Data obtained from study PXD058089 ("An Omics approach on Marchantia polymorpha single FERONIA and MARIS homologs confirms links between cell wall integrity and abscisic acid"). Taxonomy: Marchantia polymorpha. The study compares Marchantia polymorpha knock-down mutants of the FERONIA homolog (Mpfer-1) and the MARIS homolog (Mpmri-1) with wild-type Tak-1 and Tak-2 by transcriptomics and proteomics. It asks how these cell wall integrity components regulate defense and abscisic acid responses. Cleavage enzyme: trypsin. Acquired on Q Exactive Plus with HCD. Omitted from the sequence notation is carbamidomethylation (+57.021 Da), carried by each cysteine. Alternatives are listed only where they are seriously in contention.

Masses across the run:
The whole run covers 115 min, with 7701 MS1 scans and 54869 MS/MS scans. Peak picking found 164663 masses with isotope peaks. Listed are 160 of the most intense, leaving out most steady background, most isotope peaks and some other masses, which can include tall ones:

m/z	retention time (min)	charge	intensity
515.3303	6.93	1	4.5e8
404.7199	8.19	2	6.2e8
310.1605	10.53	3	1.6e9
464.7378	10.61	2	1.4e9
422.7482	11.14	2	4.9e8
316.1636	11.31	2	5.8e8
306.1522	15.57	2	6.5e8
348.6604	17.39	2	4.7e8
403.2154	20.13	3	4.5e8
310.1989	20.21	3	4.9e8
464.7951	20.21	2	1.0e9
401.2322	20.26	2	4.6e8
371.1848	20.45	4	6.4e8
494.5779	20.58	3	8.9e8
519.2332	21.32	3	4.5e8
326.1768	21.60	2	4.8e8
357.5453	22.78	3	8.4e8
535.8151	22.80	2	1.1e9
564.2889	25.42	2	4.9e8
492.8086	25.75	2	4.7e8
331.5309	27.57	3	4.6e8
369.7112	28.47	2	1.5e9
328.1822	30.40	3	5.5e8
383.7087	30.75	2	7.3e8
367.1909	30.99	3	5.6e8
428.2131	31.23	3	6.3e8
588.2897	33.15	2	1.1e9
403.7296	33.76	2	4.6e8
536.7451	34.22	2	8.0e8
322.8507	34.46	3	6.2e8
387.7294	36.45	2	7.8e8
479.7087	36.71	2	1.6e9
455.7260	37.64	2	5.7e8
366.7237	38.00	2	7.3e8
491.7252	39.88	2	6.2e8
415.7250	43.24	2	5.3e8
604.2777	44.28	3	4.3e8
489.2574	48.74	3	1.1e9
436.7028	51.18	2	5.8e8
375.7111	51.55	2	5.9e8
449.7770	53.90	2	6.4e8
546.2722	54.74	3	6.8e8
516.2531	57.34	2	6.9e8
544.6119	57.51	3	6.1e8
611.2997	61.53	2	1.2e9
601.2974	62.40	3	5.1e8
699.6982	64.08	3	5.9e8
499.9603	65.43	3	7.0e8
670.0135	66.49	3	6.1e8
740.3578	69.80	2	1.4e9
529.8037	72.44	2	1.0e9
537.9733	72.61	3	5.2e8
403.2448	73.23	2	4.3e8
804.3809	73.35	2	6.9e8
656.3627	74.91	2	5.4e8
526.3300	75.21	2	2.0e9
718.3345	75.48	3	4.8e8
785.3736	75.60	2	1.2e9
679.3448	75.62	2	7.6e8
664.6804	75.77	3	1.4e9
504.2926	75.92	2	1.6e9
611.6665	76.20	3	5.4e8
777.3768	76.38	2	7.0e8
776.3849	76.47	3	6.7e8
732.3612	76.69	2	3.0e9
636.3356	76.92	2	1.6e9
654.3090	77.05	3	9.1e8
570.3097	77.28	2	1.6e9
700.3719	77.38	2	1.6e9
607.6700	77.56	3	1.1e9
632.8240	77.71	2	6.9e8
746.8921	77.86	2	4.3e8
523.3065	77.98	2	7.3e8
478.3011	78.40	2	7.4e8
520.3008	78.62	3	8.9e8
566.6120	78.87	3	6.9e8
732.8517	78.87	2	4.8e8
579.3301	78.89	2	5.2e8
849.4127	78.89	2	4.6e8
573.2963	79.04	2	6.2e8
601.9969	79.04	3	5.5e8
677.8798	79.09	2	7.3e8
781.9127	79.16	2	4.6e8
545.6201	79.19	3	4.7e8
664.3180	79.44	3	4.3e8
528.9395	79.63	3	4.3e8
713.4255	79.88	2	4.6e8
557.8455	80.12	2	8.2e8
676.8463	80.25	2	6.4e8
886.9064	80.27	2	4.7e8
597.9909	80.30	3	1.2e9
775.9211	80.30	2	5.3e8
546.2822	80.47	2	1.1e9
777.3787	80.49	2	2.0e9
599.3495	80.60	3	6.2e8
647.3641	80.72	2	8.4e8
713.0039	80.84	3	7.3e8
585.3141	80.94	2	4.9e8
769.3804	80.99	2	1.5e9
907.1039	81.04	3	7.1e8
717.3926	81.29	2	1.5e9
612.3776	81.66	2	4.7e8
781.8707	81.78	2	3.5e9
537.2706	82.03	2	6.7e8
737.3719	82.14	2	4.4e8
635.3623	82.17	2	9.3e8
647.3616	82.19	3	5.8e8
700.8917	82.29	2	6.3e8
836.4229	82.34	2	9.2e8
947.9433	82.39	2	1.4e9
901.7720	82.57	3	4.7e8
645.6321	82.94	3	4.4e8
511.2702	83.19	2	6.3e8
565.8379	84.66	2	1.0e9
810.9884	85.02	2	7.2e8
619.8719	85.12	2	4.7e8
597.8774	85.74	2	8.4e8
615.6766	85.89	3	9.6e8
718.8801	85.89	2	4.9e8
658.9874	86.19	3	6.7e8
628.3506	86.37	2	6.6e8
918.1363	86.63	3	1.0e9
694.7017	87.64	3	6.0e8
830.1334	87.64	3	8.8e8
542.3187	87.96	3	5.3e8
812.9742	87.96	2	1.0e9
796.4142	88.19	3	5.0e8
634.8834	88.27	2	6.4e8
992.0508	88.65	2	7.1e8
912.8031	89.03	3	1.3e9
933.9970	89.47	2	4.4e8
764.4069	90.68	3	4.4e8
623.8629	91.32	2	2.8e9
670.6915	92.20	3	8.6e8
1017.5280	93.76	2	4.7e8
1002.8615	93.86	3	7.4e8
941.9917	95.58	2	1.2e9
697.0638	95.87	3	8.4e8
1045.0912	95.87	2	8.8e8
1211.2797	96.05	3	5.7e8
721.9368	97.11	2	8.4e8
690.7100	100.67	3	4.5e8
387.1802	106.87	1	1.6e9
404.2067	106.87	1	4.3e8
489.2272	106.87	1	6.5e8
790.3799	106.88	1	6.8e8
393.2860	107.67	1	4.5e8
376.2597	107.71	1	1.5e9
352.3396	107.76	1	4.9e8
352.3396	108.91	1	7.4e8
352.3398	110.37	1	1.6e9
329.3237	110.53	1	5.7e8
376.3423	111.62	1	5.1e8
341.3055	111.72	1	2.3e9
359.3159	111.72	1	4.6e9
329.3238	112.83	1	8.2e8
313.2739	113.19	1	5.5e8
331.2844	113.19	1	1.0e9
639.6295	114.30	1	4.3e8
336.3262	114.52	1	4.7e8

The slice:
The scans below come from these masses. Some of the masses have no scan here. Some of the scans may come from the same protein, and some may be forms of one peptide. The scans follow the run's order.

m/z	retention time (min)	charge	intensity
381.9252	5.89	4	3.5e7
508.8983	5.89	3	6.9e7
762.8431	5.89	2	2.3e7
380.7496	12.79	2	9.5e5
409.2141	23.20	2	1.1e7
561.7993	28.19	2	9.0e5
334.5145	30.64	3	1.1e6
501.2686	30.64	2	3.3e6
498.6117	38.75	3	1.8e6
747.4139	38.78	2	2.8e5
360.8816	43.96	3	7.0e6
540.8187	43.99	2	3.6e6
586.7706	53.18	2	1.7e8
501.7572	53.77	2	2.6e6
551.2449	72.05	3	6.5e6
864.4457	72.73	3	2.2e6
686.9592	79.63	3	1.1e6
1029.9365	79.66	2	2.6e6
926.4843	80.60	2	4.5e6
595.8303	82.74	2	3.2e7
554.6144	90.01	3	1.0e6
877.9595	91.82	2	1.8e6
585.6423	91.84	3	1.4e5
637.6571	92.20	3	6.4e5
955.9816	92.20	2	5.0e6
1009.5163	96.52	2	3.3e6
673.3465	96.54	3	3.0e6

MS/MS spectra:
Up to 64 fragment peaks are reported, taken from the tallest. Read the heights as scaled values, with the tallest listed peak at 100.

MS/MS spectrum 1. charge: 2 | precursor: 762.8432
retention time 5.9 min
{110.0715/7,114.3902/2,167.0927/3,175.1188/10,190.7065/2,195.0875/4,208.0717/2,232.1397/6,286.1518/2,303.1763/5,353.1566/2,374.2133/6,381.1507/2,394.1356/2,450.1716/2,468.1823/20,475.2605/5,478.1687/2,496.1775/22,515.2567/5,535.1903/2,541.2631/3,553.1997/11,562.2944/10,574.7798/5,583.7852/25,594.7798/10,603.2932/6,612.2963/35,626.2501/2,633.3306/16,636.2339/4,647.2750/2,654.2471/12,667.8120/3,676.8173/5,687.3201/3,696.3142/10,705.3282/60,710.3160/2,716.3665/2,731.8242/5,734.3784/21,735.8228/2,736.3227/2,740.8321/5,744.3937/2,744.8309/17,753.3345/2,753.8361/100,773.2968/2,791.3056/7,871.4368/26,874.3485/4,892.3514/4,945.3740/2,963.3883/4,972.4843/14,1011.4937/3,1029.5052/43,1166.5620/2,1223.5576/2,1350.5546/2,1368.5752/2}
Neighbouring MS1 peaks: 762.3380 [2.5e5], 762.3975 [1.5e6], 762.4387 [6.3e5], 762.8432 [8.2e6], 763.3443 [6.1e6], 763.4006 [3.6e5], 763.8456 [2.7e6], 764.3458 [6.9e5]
Leading candidate: DGEGHGTHTASTAAGR
Chance of being right: 0.99
Not ruled out: -
Peaks accounted for:
immonium H 110.07
GH-CO internal 167.09
y1 175.12
GH internal 195.09
y2 232.14
y3-NH3 286.15
y3 303.18
GHGT internal 353.16
y4 374.21
GEGH internal 381.15
a5 468.18
y5 475.26
b5-H2O 478.17
b5 496.18
y11++ 515.26
b6-H2O 535.19
b6 553.20
y6 562.29
y12-H2O++ 574.78
y12++ 583.79
y13-H2O++ 603.29
y13++ 612.30
a7 626.25
y7 633.33
b7-H2O 636.23
b14++ 647.28
b7 654.25
y14-H2O++ 667.81
y14++ 676.82
y15++ 705.33
y8-H2O 716.37
y8 734.38
precursor-H2O++ 753.84
b8-H2O 773.30
b8 791.31
y9 871.44
b9-H2O 874.35
b9 892.35
b10-H2O 945.37
b10 963.39
y10 972.48
y11-H2O 1011.49
y11 1029.51
y12 1166.56
b15 1350.55

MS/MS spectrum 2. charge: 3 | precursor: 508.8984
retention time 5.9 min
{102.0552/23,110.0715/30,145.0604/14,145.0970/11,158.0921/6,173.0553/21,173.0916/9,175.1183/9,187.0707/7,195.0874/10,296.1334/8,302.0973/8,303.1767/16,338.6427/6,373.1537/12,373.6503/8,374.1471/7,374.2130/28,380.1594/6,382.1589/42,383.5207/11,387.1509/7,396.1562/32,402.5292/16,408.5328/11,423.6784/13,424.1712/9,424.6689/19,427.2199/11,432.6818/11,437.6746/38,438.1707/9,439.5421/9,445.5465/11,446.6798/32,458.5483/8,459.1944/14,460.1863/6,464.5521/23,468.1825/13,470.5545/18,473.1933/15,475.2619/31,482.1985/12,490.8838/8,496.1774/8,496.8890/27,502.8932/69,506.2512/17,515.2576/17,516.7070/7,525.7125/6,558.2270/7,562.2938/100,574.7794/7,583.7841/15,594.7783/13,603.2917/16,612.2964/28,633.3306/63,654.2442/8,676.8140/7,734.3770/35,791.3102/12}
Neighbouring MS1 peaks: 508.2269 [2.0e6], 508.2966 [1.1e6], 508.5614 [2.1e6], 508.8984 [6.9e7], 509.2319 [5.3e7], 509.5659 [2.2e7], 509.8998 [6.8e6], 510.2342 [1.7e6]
Same neutral mass as scan 1, at another charge and at about the same time. Recurring here: scan 1's y5, y6, y7, y8, y11++, y12++, y13++ and y14++.
Leading candidate: DGEGHGTHTASTAAGR
Chance of being right: 0.99
Not ruled out: -
Peaks accounted for:
immonium E 102.06
immonium H 110.07
a2 145.06
TA-CO internal 145.10
y1-NH3 158.09
b2 173.06
TA internal 173.09
y1 175.12
GE internal 187.07
GH internal 195.09
HGT internal 296.13
b3 302.10
y3 303.18
y4 374.21
b8-H2O++ 387.15
b8++ 396.16
y13+++ 408.53
y9-H2O++ 427.22
b9-H2O++ 437.67
b9++ 446.68
a5 468.18
y15+++ 470.55
b10-H2O++ 473.19
y5 475.26
b10++ 482.20
b5 496.18
precursor-H2O+++ 502.89
y11-H2O++ 506.25
y11++ 515.26
b11-H2O++ 516.71
b11++ 525.71
y6 562.29
y12-H2O++ 574.78
y12++ 583.78
y13-H2O++ 603.29
y13++ 612.30
y7 633.33
b7 654.24
y14++ 676.81
y8 734.38
b8 791.31

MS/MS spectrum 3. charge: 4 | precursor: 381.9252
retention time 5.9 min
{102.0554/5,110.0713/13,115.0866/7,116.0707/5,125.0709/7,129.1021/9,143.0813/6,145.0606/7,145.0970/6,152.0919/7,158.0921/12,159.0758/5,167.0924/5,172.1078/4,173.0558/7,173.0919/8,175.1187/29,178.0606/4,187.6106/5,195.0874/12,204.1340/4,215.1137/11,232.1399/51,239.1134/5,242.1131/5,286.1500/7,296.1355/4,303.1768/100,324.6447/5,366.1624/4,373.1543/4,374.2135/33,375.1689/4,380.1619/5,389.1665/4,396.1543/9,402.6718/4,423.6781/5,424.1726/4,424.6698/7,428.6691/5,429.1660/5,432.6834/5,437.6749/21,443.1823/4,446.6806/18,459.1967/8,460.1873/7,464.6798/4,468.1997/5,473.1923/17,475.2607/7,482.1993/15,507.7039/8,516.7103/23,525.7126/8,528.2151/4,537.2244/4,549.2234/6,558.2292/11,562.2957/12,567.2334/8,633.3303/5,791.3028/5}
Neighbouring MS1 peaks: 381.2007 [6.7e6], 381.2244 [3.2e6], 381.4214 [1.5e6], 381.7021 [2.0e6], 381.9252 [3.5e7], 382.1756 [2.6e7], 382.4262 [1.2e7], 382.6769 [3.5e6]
Same neutral mass as scan 1, at another charge and at about the same time. The peaks in common include scan 1's b8, y1, y2, y3, y4, y5, y6 and y7.
Leading candidate: DGEGHGTHTASTAAGR
Chance of being right: 0.99
Not ruled out: -
Peaks accounted for:
immonium E 102.06
immonium H 110.07
AA-CO internal 115.09
AA internal 143.08
a2 145.06
TA-CO internal 145.10
y3++ 152.09
y1-NH3 158.09
GT internal 159.08
GH-CO internal 167.09
b2 173.06
TA internal 173.09
y1 175.12
y4++ 187.61
GH internal 195.09
y2-NH3 215.11
y2 232.14
TH internal 239.11
y3-NH3 286.15
HGT internal 296.14
y3 303.18
y4 374.21
b8++ 396.15
b9-H2O++ 437.67
b9++ 446.68
b10-H2O++ 473.19
y5 475.26
b10++ 482.20
b11-H2O++ 516.71
b11++ 525.71
y6 562.30
b12-H2O++ 567.23
y7 633.33
b8 791.30

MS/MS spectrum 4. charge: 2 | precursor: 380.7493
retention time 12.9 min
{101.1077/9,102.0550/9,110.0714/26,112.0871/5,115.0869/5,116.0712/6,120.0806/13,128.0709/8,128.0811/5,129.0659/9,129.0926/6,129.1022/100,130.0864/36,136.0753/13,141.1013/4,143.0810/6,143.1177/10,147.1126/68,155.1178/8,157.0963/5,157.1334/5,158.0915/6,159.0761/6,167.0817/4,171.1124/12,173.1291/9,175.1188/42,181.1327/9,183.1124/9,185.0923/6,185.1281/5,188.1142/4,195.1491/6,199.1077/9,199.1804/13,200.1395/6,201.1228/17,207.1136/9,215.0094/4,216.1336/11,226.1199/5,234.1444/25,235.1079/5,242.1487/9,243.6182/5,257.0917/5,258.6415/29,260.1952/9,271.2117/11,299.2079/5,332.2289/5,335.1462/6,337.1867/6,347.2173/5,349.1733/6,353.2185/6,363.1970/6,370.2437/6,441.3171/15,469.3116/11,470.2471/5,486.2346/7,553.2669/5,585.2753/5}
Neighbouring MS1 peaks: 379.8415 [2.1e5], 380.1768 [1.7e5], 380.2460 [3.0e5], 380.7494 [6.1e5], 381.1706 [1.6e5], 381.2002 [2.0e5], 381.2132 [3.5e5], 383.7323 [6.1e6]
Leading candidate: not identified

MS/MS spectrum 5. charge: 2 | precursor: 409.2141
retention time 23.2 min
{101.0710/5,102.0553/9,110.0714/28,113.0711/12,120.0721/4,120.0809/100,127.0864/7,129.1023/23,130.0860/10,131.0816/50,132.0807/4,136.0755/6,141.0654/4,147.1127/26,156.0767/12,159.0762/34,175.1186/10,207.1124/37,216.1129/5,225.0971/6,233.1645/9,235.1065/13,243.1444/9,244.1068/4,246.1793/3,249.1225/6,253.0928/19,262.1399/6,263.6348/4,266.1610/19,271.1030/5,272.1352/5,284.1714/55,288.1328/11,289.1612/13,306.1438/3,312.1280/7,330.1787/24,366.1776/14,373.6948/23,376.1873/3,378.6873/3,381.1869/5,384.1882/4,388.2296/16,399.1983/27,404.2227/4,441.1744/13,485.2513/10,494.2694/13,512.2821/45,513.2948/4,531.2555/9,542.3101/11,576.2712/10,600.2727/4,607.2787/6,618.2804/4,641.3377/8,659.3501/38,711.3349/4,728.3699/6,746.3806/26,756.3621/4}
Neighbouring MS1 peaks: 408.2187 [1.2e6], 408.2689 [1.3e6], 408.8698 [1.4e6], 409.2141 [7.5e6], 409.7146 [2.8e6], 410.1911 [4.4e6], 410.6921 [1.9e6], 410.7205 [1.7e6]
Leading candidate: ASFLDHK
Chance of being right: 0.99
Not ruled out: -
Peaks accounted for:
immonium H 110.07
immonium F 120.08
y1-H2O 129.10
y1-NH3 130.09
a2 131.08
b2-H2O 141.07
y1 147.11
b2 159.08
SF-CO internal 207.11
DH-CO internal 225.10
SF internal 235.11
DH internal 253.09
y2-H2O 266.16
y2 284.17
b3-H2O 288.13
b3 306.14
y5++ 330.18
LDH internal 366.18
y6++ 373.69
FLD internal 376.19
y3-H2O 381.19
y3 399.20
y4-H2O 494.27
y4 512.28
y5-H2O 641.34
y5 659.35
y6-H2O 728.37
y6 746.38

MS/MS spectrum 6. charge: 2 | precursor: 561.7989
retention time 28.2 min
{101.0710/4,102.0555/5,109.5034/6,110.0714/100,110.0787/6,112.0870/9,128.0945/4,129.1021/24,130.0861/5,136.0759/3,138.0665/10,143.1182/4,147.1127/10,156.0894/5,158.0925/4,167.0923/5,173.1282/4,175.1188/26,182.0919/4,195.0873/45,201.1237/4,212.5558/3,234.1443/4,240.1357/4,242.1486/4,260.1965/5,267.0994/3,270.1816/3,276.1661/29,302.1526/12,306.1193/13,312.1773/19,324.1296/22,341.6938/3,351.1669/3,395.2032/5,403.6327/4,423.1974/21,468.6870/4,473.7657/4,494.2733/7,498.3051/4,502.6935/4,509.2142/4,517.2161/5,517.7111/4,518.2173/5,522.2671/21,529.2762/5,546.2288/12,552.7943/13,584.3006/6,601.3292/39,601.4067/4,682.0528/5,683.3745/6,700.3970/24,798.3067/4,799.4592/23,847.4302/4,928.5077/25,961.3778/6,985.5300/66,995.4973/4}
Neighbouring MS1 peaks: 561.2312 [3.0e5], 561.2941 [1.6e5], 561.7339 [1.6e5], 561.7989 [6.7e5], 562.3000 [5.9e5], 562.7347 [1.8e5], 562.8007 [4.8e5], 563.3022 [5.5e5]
Leading candidate: HGEVVPVETR
Chance of being right: 0.99
Not ruled out: -
Peaks accounted for:
immonium E 102.06
immonium H 110.07
immonium R-NH3 112.09
y1-NH3 158.09
a2 167.09
y1 175.12
b2 195.09
y2 276.17
b3-H2O 306.12
b3 324.13
y6-H2O++ 341.69
a4 395.20
b4 423.20
a5 494.27
b5 522.27
precursor-H2O++ 552.79
y5-NH3 584.30
y5 601.33
y6-NH3 683.37
y6 700.40
y7 799.46
b8 847.43
y8 928.51
y9 985.53

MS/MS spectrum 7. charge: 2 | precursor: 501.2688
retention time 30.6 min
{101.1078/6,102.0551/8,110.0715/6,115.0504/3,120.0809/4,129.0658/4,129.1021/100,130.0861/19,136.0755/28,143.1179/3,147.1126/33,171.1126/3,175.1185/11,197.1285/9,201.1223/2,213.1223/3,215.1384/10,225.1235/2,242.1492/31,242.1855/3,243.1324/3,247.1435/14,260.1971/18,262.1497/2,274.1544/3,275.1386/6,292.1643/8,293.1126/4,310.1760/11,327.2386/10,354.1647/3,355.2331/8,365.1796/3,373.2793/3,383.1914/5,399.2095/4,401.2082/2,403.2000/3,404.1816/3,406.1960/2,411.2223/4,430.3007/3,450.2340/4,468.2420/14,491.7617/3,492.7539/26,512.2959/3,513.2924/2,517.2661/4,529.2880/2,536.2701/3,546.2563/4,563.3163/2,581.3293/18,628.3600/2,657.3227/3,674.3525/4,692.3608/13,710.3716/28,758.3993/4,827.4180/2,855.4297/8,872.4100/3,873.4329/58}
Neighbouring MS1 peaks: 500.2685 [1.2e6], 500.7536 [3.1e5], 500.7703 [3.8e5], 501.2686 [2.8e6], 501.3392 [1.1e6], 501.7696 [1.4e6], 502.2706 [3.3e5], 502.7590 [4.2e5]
Leading candidate: KYELGTYK
Chance of being right: 0.99
Not ruled out: -
Peaks accounted for:
a1 101.11
immonium E 102.06
y1-H2O 129.10
y1-NH3 130.09
immonium Y 136.08
LG-CO internal 143.12
y1 147.11
LG internal 171.11
EL-CO internal 215.14
EL-H2O internal 225.12
EL internal 243.13
b2-H2O 274.15
b2-NH3 275.14
b2 292.16
YE internal 293.11
y2 310.18
b3-H2O 403.20
b3-NH3 404.18
YEL internal 406.20
y3 411.22
y4-H2O 450.23
y4 468.24
precursor-NH3++ 492.75
b4-NH3 517.27
y5-H2O 563.32
y5 581.33
b6-H2O 674.35
b6 692.36
y6 710.37
b7 855.43
y7 873.43

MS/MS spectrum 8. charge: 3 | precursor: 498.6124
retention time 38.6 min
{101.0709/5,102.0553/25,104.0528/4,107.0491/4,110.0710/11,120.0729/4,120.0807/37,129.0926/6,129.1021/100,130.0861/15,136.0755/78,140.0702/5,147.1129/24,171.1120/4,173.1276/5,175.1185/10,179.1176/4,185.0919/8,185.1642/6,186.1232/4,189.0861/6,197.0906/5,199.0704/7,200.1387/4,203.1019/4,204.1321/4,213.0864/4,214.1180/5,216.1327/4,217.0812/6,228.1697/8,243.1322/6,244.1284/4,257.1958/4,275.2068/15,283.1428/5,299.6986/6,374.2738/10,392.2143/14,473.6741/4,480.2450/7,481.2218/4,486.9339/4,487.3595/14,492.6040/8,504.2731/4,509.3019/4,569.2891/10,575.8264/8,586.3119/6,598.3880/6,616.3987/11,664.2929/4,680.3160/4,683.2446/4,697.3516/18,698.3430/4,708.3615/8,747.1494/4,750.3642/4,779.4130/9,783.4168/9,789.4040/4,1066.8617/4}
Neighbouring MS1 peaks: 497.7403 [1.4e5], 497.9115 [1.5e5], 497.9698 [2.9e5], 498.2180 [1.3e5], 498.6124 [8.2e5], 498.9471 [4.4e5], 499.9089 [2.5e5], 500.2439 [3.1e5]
Leading candidate: ETLKDQYEIVKK
Chance of being right: 0.98
Not ruled out: -
Peaks accounted for:
immonium Q 101.07
a1 102.06
y1-H2O 129.10
y1-NH3 130.09
immonium Y 136.08
y1 147.11
a2 203.10
b2-H2O 213.09
KD-CO internal 216.13
VK internal 228.17
EI internal 243.13
KD internal 244.13
y2-H2O 257.20
y2 275.21
y5-H2O++ 299.70
y3 374.27
y4 487.36
precursor-H2O+++ 492.60
b5-H2O 569.29
y9++ 575.83
y5-H2O 598.39
y5 616.40
b6-H2O 697.35
b6-NH3 698.34

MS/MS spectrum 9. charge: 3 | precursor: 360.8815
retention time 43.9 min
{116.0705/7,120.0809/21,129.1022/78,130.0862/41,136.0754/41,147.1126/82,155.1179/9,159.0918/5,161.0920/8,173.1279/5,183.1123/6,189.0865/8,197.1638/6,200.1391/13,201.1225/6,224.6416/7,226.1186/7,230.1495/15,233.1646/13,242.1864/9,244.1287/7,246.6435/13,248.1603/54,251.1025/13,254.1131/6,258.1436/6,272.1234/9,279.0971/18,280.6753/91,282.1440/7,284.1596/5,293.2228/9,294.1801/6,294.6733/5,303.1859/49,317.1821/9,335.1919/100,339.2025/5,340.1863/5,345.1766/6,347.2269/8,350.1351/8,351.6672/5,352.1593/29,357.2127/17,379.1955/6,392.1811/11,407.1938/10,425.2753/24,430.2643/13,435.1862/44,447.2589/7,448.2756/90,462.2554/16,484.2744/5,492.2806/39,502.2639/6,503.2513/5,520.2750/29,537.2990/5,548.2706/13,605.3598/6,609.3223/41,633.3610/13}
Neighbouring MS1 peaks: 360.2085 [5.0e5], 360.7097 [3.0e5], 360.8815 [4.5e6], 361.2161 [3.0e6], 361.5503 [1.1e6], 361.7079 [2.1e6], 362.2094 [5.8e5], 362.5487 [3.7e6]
Leading candidate: IKDYILSTK
Chance of being right: 0.99
Not ruled out: -
Peaks accounted for:
y2-NH3++ 116.07
y1-H2O 129.10
y1-NH3 130.09
immonium Y 136.08
y1 147.11
y3-H2O++ 159.09
ST-CO internal 161.09
LS-CO internal 173.13
LS-H2O internal 183.11
ST internal 189.09
LS internal 201.12
y4++ 224.64
y2-H2O 230.15
b2 242.19
KD internal 244.13
y2 248.16
DY-CO internal 251.10
DY internal 279.10
b5++ 317.18
y3 335.19
b3-H2O 339.20
b3-NH3 340.19
b3 357.21
DYI internal 392.18
KDY internal 407.19
y4-H2O 430.26
y4 448.28
y8++ 484.27
a4 492.28
b4-H2O 502.26
b4-NH3 503.25
b4 520.28
b5 633.36

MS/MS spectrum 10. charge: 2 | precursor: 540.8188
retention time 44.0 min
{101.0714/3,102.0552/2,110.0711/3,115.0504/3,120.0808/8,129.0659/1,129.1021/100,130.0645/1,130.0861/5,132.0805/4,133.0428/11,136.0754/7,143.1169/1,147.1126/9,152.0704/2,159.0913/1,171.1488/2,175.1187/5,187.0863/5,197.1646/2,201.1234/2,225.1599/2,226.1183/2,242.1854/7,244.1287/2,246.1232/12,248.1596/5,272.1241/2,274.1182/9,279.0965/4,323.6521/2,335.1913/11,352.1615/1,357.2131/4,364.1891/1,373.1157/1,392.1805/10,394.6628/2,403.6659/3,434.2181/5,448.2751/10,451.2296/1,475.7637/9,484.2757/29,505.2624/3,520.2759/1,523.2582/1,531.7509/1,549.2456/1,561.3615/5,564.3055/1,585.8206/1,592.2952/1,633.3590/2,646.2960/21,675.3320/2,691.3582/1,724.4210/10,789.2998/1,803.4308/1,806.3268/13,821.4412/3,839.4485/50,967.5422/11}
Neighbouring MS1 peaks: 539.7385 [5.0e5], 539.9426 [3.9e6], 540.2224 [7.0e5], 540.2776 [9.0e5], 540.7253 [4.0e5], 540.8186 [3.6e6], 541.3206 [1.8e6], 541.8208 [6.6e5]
The same neutral mass as scan 9, at another charge and at about the same time. Recurring here: that scan's b3, b4, b5, y1, y2, y3, y4 and y8++.
Leading candidate: IKDYILSTK
Chance of being right: 0.99
Not ruled out: -
Peaks accounted for:
y1-H2O 129.10
y1-NH3 130.09
immonium Y 136.08
y1 147.11
LS internal 201.12
b2-NH3 225.16
b2 242.19
KD internal 244.13
y2 248.16
DY internal 279.10
y3 335.19
b3 357.21
DYI internal 392.18
y4 448.28
y8-NH3++ 475.76
y8++ 484.28
DYIL internal 505.26
b4 520.28
y5 561.36
b5 633.36
y6 724.42
y7-H2O 821.44
y7 839.45
y8 967.54
Further peaks fit a co-eluting peptide: SWCPDCVR/2 at m/z 540.22, with y1 175.12, b2 274.12, y3 434.22, y4 549.25, y5 646.30, y6 806.33

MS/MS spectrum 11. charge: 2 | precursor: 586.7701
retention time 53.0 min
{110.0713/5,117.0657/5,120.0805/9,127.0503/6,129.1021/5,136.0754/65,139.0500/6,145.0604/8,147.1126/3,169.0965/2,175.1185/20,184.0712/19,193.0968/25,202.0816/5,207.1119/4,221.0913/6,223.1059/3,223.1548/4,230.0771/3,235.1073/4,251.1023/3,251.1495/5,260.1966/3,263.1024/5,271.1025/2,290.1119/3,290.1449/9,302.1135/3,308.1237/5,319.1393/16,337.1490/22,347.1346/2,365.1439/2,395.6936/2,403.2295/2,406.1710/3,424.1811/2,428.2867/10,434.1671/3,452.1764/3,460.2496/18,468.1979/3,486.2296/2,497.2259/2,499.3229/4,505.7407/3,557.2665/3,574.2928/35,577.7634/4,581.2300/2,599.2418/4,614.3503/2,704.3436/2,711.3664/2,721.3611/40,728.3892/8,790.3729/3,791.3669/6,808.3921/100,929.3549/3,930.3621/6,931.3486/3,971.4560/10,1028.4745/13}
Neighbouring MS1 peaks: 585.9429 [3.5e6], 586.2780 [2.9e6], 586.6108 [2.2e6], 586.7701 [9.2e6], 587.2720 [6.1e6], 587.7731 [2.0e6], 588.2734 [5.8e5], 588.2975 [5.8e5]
Leading candidate: no peptide assigned
A peptide near this m/z would explain some peaks: HICGMTGDGVNDAPALK/3 at m/z 585.94, with y1 147.11, b2 251.15, y2 260.20, y4 428.29, y5 499.32, b5 599.24, y6 614.35, y7 728.39, b9 929.35

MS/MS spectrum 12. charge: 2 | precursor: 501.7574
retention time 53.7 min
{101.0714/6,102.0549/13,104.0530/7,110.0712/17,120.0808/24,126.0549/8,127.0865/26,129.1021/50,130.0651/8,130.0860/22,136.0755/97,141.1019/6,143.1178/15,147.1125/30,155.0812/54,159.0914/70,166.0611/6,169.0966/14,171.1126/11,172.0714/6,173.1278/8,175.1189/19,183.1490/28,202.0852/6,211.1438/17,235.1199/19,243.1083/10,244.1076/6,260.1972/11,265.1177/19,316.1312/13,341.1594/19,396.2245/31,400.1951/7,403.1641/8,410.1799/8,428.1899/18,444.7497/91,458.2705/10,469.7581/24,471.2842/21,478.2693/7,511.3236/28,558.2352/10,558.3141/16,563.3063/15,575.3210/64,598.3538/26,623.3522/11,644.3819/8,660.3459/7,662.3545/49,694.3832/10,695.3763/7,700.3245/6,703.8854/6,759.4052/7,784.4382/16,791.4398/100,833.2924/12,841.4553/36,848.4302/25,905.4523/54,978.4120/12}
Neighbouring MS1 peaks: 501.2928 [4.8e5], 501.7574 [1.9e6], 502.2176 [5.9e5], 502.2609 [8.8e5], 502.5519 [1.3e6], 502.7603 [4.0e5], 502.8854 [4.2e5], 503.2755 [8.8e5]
Leading candidate: PGWSPAM(+15.99)IK
Chance of being right: 0.99
Not ruled out: -
Peaks accounted for:
immonium M 104.05
a2 127.09
y1-H2O 129.10
y1-NH3 130.09
y1 147.11
b2 155.08
immonium W 159.09
y2 260.20
PAM(+15.99) internal 316.13
b3 341.16
a4 400.20
SPAM(+15.99) internal 403.16
b4-H2O 410.18
b4 428.19
precursor-CH4SO++ 469.76
y4 478.27
y5-CH4SO 511.32
y5 575.32
y6-CH4SO 598.35
y6 662.35
y7-CH4SO 784.44
y8-CH4SO 841.46
y7 848.43
y8 905.45

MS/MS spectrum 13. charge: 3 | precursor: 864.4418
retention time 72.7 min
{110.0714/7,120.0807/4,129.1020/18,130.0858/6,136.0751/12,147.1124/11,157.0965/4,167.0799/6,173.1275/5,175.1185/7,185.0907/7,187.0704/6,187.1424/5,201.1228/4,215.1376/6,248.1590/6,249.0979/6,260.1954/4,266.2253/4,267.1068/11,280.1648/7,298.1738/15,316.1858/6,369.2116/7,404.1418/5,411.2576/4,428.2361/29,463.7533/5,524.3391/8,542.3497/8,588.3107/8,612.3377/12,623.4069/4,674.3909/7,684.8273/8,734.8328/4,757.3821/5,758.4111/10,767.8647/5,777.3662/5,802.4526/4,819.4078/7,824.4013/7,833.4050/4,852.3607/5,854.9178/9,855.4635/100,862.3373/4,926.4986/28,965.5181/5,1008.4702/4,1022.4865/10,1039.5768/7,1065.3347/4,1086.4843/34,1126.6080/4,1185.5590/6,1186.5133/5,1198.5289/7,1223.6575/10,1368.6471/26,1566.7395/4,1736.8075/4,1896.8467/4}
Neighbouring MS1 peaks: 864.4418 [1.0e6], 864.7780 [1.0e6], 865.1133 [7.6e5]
Leading candidate: VAPHIGVQYSSGGDPSLAPGLGNQAAK
Chance of being right: 0.90
Not ruled out: -
Peaks accounted for:
immonium H 110.07
y1-H2O 129.10
y1-NH3 130.09
immonium Y 136.08
y1 147.11
GV internal 157.10
PS-H2O internal 167.08
PS internal 185.09
y2-NH3 201.12
PSL-H2O internal 280.16
PSL internal 298.17
PSLA internal 369.21
y9++ 428.24
y10++ 463.75
y6 588.31
y13++ 612.34
b7 674.39
b14++ 684.83
y8 758.41
b16-H2O++ 767.86
b8 802.45
b17-H2O++ 824.40
b17++ 833.41
y9 855.46
y10 926.50
b9 965.52
y11 1039.58
y12 1126.61
y13 1223.66
b14 1368.65

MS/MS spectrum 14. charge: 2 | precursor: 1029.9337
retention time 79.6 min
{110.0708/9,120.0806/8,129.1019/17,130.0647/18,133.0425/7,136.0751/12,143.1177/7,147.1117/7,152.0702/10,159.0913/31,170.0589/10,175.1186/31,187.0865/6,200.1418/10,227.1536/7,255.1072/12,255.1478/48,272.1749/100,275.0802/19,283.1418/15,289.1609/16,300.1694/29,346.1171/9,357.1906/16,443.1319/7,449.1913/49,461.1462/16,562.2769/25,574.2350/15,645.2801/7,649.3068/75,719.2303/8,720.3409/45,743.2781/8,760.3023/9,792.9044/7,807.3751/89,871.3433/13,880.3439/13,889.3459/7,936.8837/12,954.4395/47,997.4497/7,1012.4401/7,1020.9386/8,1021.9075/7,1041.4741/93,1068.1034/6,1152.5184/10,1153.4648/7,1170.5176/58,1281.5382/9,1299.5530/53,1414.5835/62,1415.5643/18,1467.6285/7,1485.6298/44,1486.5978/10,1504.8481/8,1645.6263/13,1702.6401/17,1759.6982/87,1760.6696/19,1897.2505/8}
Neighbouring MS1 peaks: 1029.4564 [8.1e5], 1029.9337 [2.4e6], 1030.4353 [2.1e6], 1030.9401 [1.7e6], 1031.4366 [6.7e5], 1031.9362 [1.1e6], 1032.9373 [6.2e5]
Leading candidate: WLGGCADEESFSASLCNR
Chance of being right: 0.99
Not ruled out: -
Peaks accounted for:
immonium F 120.08
immonium C(cam) 133.04
immonium W 159.09
y1 175.12
a2 272.17
CN internal 275.08
y2 289.16
b2 300.17
GGCA internal 346.12
b3 357.19
y3 449.19
DEES internal 461.15
y4 562.28
b5 574.24
b6 645.28
y5 649.31
y6 720.34
b7 760.30
y7 807.38
b8-H2O 871.34
y16++ 880.34
b8 889.35
y17++ 936.88
y8 954.44
precursor-H2O++ 1020.94
y9 1041.47
y10-H2O 1152.52
y10 1170.52
y11-H2O 1281.54
y11 1299.55
y12 1414.58
y13-H2O 1467.63
y13 1485.63
y16 1759.70

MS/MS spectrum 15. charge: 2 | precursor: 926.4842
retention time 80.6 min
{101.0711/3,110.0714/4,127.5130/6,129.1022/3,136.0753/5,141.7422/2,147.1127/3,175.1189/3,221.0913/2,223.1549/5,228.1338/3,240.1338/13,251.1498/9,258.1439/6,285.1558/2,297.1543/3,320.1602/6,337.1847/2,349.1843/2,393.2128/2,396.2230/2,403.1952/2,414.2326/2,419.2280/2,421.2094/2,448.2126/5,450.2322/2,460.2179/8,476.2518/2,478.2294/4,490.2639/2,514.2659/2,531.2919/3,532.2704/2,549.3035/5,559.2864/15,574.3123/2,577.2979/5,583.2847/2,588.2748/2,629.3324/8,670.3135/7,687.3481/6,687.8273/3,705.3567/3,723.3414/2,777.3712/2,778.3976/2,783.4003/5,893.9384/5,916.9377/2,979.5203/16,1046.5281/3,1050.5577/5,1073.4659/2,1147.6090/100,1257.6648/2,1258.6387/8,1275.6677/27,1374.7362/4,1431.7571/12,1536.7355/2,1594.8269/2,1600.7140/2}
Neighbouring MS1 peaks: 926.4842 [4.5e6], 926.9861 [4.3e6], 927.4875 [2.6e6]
Leading candidate: GTVYGVQPAPVISSFSSR
Chance of being right: 0.99
Not ruled out: -
Peaks accounted for:
immonium Q 101.07
immonium Y 136.08
y1 175.12
YG internal 221.09
VQ internal 228.13
b3-H2O 240.13
b3 258.14
GVQ internal 285.16
QPA internal 297.15
VYG internal 320.16
y3 349.18
a4 393.21
VQPA internal 396.22
b4-H2O 403.20
VYGV internal 419.23
b4 421.21
a5 450.23
b5-H2O 460.22
b5 478.23
y9++ 490.26
a6 549.30
b6-H2O 559.29
y11++ 574.31
b6 577.30
y5 583.28
y12-H2O++ 629.33
y6 670.31
b7-H2O 687.35
b7 705.36
y7 783.40
y9 979.52
y10 1050.56
y11 1147.61
y12-H2O 1257.66
y12-NH3 1258.64
y12 1275.67
y13 1374.74
y14 1431.76
y15 1594.83

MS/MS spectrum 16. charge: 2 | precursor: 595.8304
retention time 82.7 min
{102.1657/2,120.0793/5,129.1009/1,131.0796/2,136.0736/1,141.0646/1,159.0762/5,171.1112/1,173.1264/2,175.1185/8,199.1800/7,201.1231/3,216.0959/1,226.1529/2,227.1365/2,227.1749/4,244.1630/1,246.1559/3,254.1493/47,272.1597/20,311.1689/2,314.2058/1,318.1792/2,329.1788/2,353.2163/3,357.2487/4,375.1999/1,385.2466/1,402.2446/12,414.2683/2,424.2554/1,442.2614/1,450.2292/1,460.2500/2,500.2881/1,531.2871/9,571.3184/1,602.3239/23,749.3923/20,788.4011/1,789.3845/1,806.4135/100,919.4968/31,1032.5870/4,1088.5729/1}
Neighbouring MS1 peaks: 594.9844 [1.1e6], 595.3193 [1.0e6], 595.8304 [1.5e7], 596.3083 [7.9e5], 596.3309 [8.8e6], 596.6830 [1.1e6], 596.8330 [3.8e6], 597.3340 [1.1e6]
Leading candidate: ASLLGFAEGVAR
Chance of being right: 0.99
Not ruled out: -
Peaks accounted for:
immonium F 120.08
a2 131.08
b2-H2O 141.06
b2 159.08
LG internal 171.11
SL-CO internal 173.13
y1 175.12
LL-CO internal 199.18
SL internal 201.12
LL internal 227.17
a3 244.16
y2 246.16
b3-H2O 254.15
b3 272.16
SLL internal 314.21
LGF internal 318.18
a4 357.25
y7++ 375.20
b4 385.25
y4 402.24
a5 414.27
b5-H2O 424.26
b5 442.26
y9++ 460.25
y5 531.29
b6-H2O 571.32
y6 602.32
y7 749.39
y8-H2O 788.40
y8-NH3 789.38
y8 806.41
y9 919.50
y10 1032.59

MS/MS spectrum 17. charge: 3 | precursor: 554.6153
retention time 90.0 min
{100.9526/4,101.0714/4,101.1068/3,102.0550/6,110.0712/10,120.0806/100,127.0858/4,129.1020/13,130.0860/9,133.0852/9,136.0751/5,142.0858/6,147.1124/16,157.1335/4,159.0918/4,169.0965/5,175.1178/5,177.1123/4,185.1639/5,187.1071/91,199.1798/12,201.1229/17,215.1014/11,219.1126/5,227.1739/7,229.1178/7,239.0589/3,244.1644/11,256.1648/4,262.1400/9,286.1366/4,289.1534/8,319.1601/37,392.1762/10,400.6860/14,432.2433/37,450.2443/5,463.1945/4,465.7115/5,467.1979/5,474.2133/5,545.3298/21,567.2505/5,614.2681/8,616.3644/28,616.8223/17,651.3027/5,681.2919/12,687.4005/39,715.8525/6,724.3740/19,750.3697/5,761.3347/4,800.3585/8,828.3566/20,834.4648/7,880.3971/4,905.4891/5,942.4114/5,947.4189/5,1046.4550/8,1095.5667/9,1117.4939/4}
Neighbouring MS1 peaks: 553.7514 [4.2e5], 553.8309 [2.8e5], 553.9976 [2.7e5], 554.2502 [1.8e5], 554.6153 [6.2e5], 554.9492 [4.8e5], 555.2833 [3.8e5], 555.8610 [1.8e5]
Leading candidate: DVNTHNFFAAILGDK
Chance of being right: 0.99
Not ruled out: -
Peaks accounted for:
immonium K 101.11
immonium H 110.07
immonium F 120.08
y1-H2O 129.10
y1-NH3 130.09
y1 147.11
a2 187.11
IL-CO internal 199.18
b2 215.10
FA internal 219.11
IL internal 227.17
AAI internal 256.16
y2 262.14
LGD internal 286.14
y3 319.16
y4 432.24
NTHN internal 467.20
y5 545.33
b5 567.25
y6 616.36
y11++ 616.82
b6 681.29
y7 687.40
y13-NH3++ 715.85
y13++ 724.37
b7 828.36
y8 834.46
b9 1046.46
y10 1095.57
b10 1117.49

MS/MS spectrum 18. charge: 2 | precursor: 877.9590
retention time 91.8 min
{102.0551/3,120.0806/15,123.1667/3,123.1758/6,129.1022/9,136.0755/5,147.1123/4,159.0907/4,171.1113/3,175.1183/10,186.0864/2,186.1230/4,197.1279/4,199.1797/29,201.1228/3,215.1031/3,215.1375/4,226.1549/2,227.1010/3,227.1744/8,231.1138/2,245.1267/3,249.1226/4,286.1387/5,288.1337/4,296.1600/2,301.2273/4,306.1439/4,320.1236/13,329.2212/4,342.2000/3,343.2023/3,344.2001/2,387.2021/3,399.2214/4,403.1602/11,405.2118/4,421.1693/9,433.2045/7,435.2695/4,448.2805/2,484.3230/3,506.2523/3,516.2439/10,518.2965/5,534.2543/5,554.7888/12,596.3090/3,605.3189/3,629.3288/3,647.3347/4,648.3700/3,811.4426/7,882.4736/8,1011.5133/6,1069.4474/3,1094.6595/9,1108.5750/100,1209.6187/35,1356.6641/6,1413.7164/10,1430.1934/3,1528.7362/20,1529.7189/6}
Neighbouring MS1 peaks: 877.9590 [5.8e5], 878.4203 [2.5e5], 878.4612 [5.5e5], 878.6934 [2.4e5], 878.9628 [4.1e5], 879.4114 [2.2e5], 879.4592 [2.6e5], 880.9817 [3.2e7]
Leading candidate: IIDGFTPEAYNVFLR
Chance of being right: 0.99
Not ruled out: -
Peaks accounted for:
immonium E 102.06
immonium F 120.08
immonium Y 136.08
y1 175.12
a2 199.18
PE internal 227.10
b2 227.17
FT-H2O internal 231.11
FT internal 249.12
IDG internal 286.14
GFT-H2O internal 288.13
GFT internal 306.14
DGF internal 320.12
b3 342.20
b4 399.22
DGFT internal 421.17
IDGF internal 433.20
y3 435.27
y9++ 554.79
y10-H2O++ 596.31
y10++ 605.32
b6-H2O 629.33
b6 647.33
y6 811.44
y7 882.47
y8 1011.51
y9 1108.58
y10 1209.62
y12 1413.72
y13 1528.74

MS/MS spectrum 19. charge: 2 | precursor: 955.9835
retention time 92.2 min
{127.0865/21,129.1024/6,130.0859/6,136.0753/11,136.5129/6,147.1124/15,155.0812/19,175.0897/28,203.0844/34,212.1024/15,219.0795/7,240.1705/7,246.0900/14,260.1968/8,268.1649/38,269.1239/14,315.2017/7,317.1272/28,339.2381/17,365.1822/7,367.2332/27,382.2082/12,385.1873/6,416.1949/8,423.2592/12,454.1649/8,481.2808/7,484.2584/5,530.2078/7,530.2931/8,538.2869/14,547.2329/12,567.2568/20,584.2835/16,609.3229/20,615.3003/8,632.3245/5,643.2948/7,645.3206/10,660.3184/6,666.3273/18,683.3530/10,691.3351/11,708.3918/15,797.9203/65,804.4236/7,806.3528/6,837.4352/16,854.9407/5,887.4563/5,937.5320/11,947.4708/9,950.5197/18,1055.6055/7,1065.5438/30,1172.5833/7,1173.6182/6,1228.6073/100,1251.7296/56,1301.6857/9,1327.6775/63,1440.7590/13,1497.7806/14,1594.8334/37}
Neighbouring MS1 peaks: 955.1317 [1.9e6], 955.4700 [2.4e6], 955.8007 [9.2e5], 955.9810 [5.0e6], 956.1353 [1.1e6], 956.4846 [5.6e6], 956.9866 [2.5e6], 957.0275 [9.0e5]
Leading candidate: AMNPGLVYDLEVADYIK
Chance of being right: 0.99
Not ruled out: -
Peaks accounted for:
PG-CO internal 127.09
y1-H2O 129.10
y1-NH3 130.09
immonium Y 136.08
y1 147.11
PG internal 155.08
a2 175.09
b2 203.08
NP internal 212.10
MN internal 246.09
y2 260.20
PGL internal 268.16
NPG internal 269.12
b3 317.13
PGLV internal 367.23
NPGL internal 382.21
y3 423.26
PGLVY internal 530.29
y4 538.29
b6-NH3 567.26
b6 584.28
y5 609.32
PGLVYD internal 645.32
b7-NH3 666.33
b7 683.35
y6 708.39
y14++ 797.92
y7 837.44
y15++ 854.94
precursor-NH3++ 947.47
y8 950.52
y9 1065.54
y10 1228.61
y11 1327.68
y12 1440.76
y13 1497.78
y14 1594.83

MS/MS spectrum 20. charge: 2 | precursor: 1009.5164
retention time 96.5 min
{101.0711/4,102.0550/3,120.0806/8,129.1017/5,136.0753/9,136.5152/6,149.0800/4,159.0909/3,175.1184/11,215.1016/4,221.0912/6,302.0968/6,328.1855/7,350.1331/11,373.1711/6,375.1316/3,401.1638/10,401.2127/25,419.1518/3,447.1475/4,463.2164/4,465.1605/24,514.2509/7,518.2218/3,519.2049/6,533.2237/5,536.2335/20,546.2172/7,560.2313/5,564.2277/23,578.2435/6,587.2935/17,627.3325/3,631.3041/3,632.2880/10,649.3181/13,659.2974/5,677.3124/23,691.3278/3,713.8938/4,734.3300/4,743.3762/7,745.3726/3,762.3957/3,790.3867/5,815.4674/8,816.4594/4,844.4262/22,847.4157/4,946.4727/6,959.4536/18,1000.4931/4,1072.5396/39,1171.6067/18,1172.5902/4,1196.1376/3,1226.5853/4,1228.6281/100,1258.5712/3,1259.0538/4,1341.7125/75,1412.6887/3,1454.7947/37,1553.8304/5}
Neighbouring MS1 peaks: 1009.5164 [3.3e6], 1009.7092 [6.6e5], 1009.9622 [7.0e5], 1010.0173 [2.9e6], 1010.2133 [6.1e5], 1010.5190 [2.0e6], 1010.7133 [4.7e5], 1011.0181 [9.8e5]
Leading candidate: YGEDVIIGVLDTGVWPER
Chance of being right: 0.99
Not ruled out: -
Peaks accounted for:
immonium E 102.06
immonium Y 136.08
immonium W 159.09
y1 175.12
DV internal 215.10
b2 221.09
GED internal 302.10
DVI internal 328.19
b3 350.13
DTGV internal 373.17
GEDV internal 401.16
y3 401.21
b4-H2O 447.15
b4 465.16
a5 536.23
b5-H2O 546.22
b5 564.23
y4 587.29
a6 649.32
b6-H2O 659.30
b6 677.31
y6 743.38
y7 844.43
b8 847.42
y8 959.45
y9 1072.54
y10 1171.61
y11 1228.63
y12 1341.71
y13 1454.79

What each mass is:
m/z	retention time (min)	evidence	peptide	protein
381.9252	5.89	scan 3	DGEGHGTHTASTAAGR	Subtilisin-like protease (A0AAF6BFT9)
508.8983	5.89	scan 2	DGEGHGTHTASTAAGR	Subtilisin-like protease (A0AAF6BFT9)
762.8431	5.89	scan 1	DGEGHGTHTASTAAGR	Subtilisin-like protease (A0AAF6BFT9)
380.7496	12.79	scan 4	unknown	-
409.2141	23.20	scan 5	ASFLDHK	Subtilisin-like protease (A0AAF6BFT9)
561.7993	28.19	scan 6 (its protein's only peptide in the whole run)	HGEVVPVETR	HTH CENPB-type domain-containing protein (A0A176W8B0) (rests on one peptide)
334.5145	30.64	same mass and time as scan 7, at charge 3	KYELGTYK	Legumain prodomain domain-containing protein (A0AAF6AKD1)
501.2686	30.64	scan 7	KYELGTYK	Legumain prodomain domain-containing protein (A0AAF6AKD1)
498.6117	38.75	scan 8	ETLKDQYEIVKK	Legumain prodomain domain-containing protein (A0AAF6AKD1)
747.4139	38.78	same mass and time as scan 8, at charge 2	ETLKDQYEIVKK	Legumain prodomain domain-containing protein (A0AAF6AKD1)
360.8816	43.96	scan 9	IKDYILSTK	Subtilisin-like protease (A0AAF6BFT9)
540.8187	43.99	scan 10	IKDYILSTK	Subtilisin-like protease (A0AAF6BFT9)
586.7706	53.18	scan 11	unknown	-
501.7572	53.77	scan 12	PGWSPAM(+15.99)IK	Subtilisin-like protease (A0AAF6BFT9)
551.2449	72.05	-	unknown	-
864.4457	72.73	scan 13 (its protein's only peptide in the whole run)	VAPHIGVQYSSGGDPSLAPGLGNQAAK	WW domain-containing protein (A0A176WHZ5) (rests on one peptide)
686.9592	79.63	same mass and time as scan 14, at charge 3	WLGGCADEESFSASLCNR	Subtilisin-like protease (A0AAF6BFT9)
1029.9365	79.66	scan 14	WLGGCADEESFSASLCNR	Subtilisin-like protease (A0AAF6BFT9)
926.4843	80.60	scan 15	GTVYGVQPAPVISSFSSR	Subtilisin-like protease (A0AAF6BFT9)
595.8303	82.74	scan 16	ASLLGFAEGVAR	Subtilisin-like protease (A0AAF6BFT9)
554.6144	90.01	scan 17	DVNTHNFFAAILGDK	Legumain prodomain domain-containing protein (A0AAF6AKD1)
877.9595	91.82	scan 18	IIDGFTPEAYNVFLR	1-phosphatidylinositol 4-kinase (A0A176VDU4)
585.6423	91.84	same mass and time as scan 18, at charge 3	IIDGFTPEAYNVFLR	1-phosphatidylinositol 4-kinase (A0A176VDU4)
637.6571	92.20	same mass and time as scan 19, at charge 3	AMNPGLVYDLEVADYIK	Subtilisin-like protease (A0AAF6BFT9)
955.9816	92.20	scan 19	AMNPGLVYDLEVADYIK	Subtilisin-like protease (A0AAF6BFT9)
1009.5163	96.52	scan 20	YGEDVIIGVLDTGVWPER	Subtilisin-like protease (A0AAF6BFT9)
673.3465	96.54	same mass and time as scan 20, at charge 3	YGEDVIIGVLDTGVWPER	Subtilisin-like protease (A0AAF6BFT9)

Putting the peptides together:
- Scans 1, 2, 3, 5, 9, 10, 12, 14, 15, 16, 19 and 20: 9 peptides of Subtilisin-like protease (Mp_5g07150, A0AAF6BFT9). These scans cover residues 154-178, 186-203, 233-248, 253-264, 486-494, 504-521, 589-597 and 638-654 of its 801 residues.
- Scans 7, 8 and 17: 3 peptides of Legumain prodomain domain-containing protein (Mp_1g01450, A0AAF6AKD1). These scans cover residues 134-148, 200-207 and 284-295 of its 497 residues.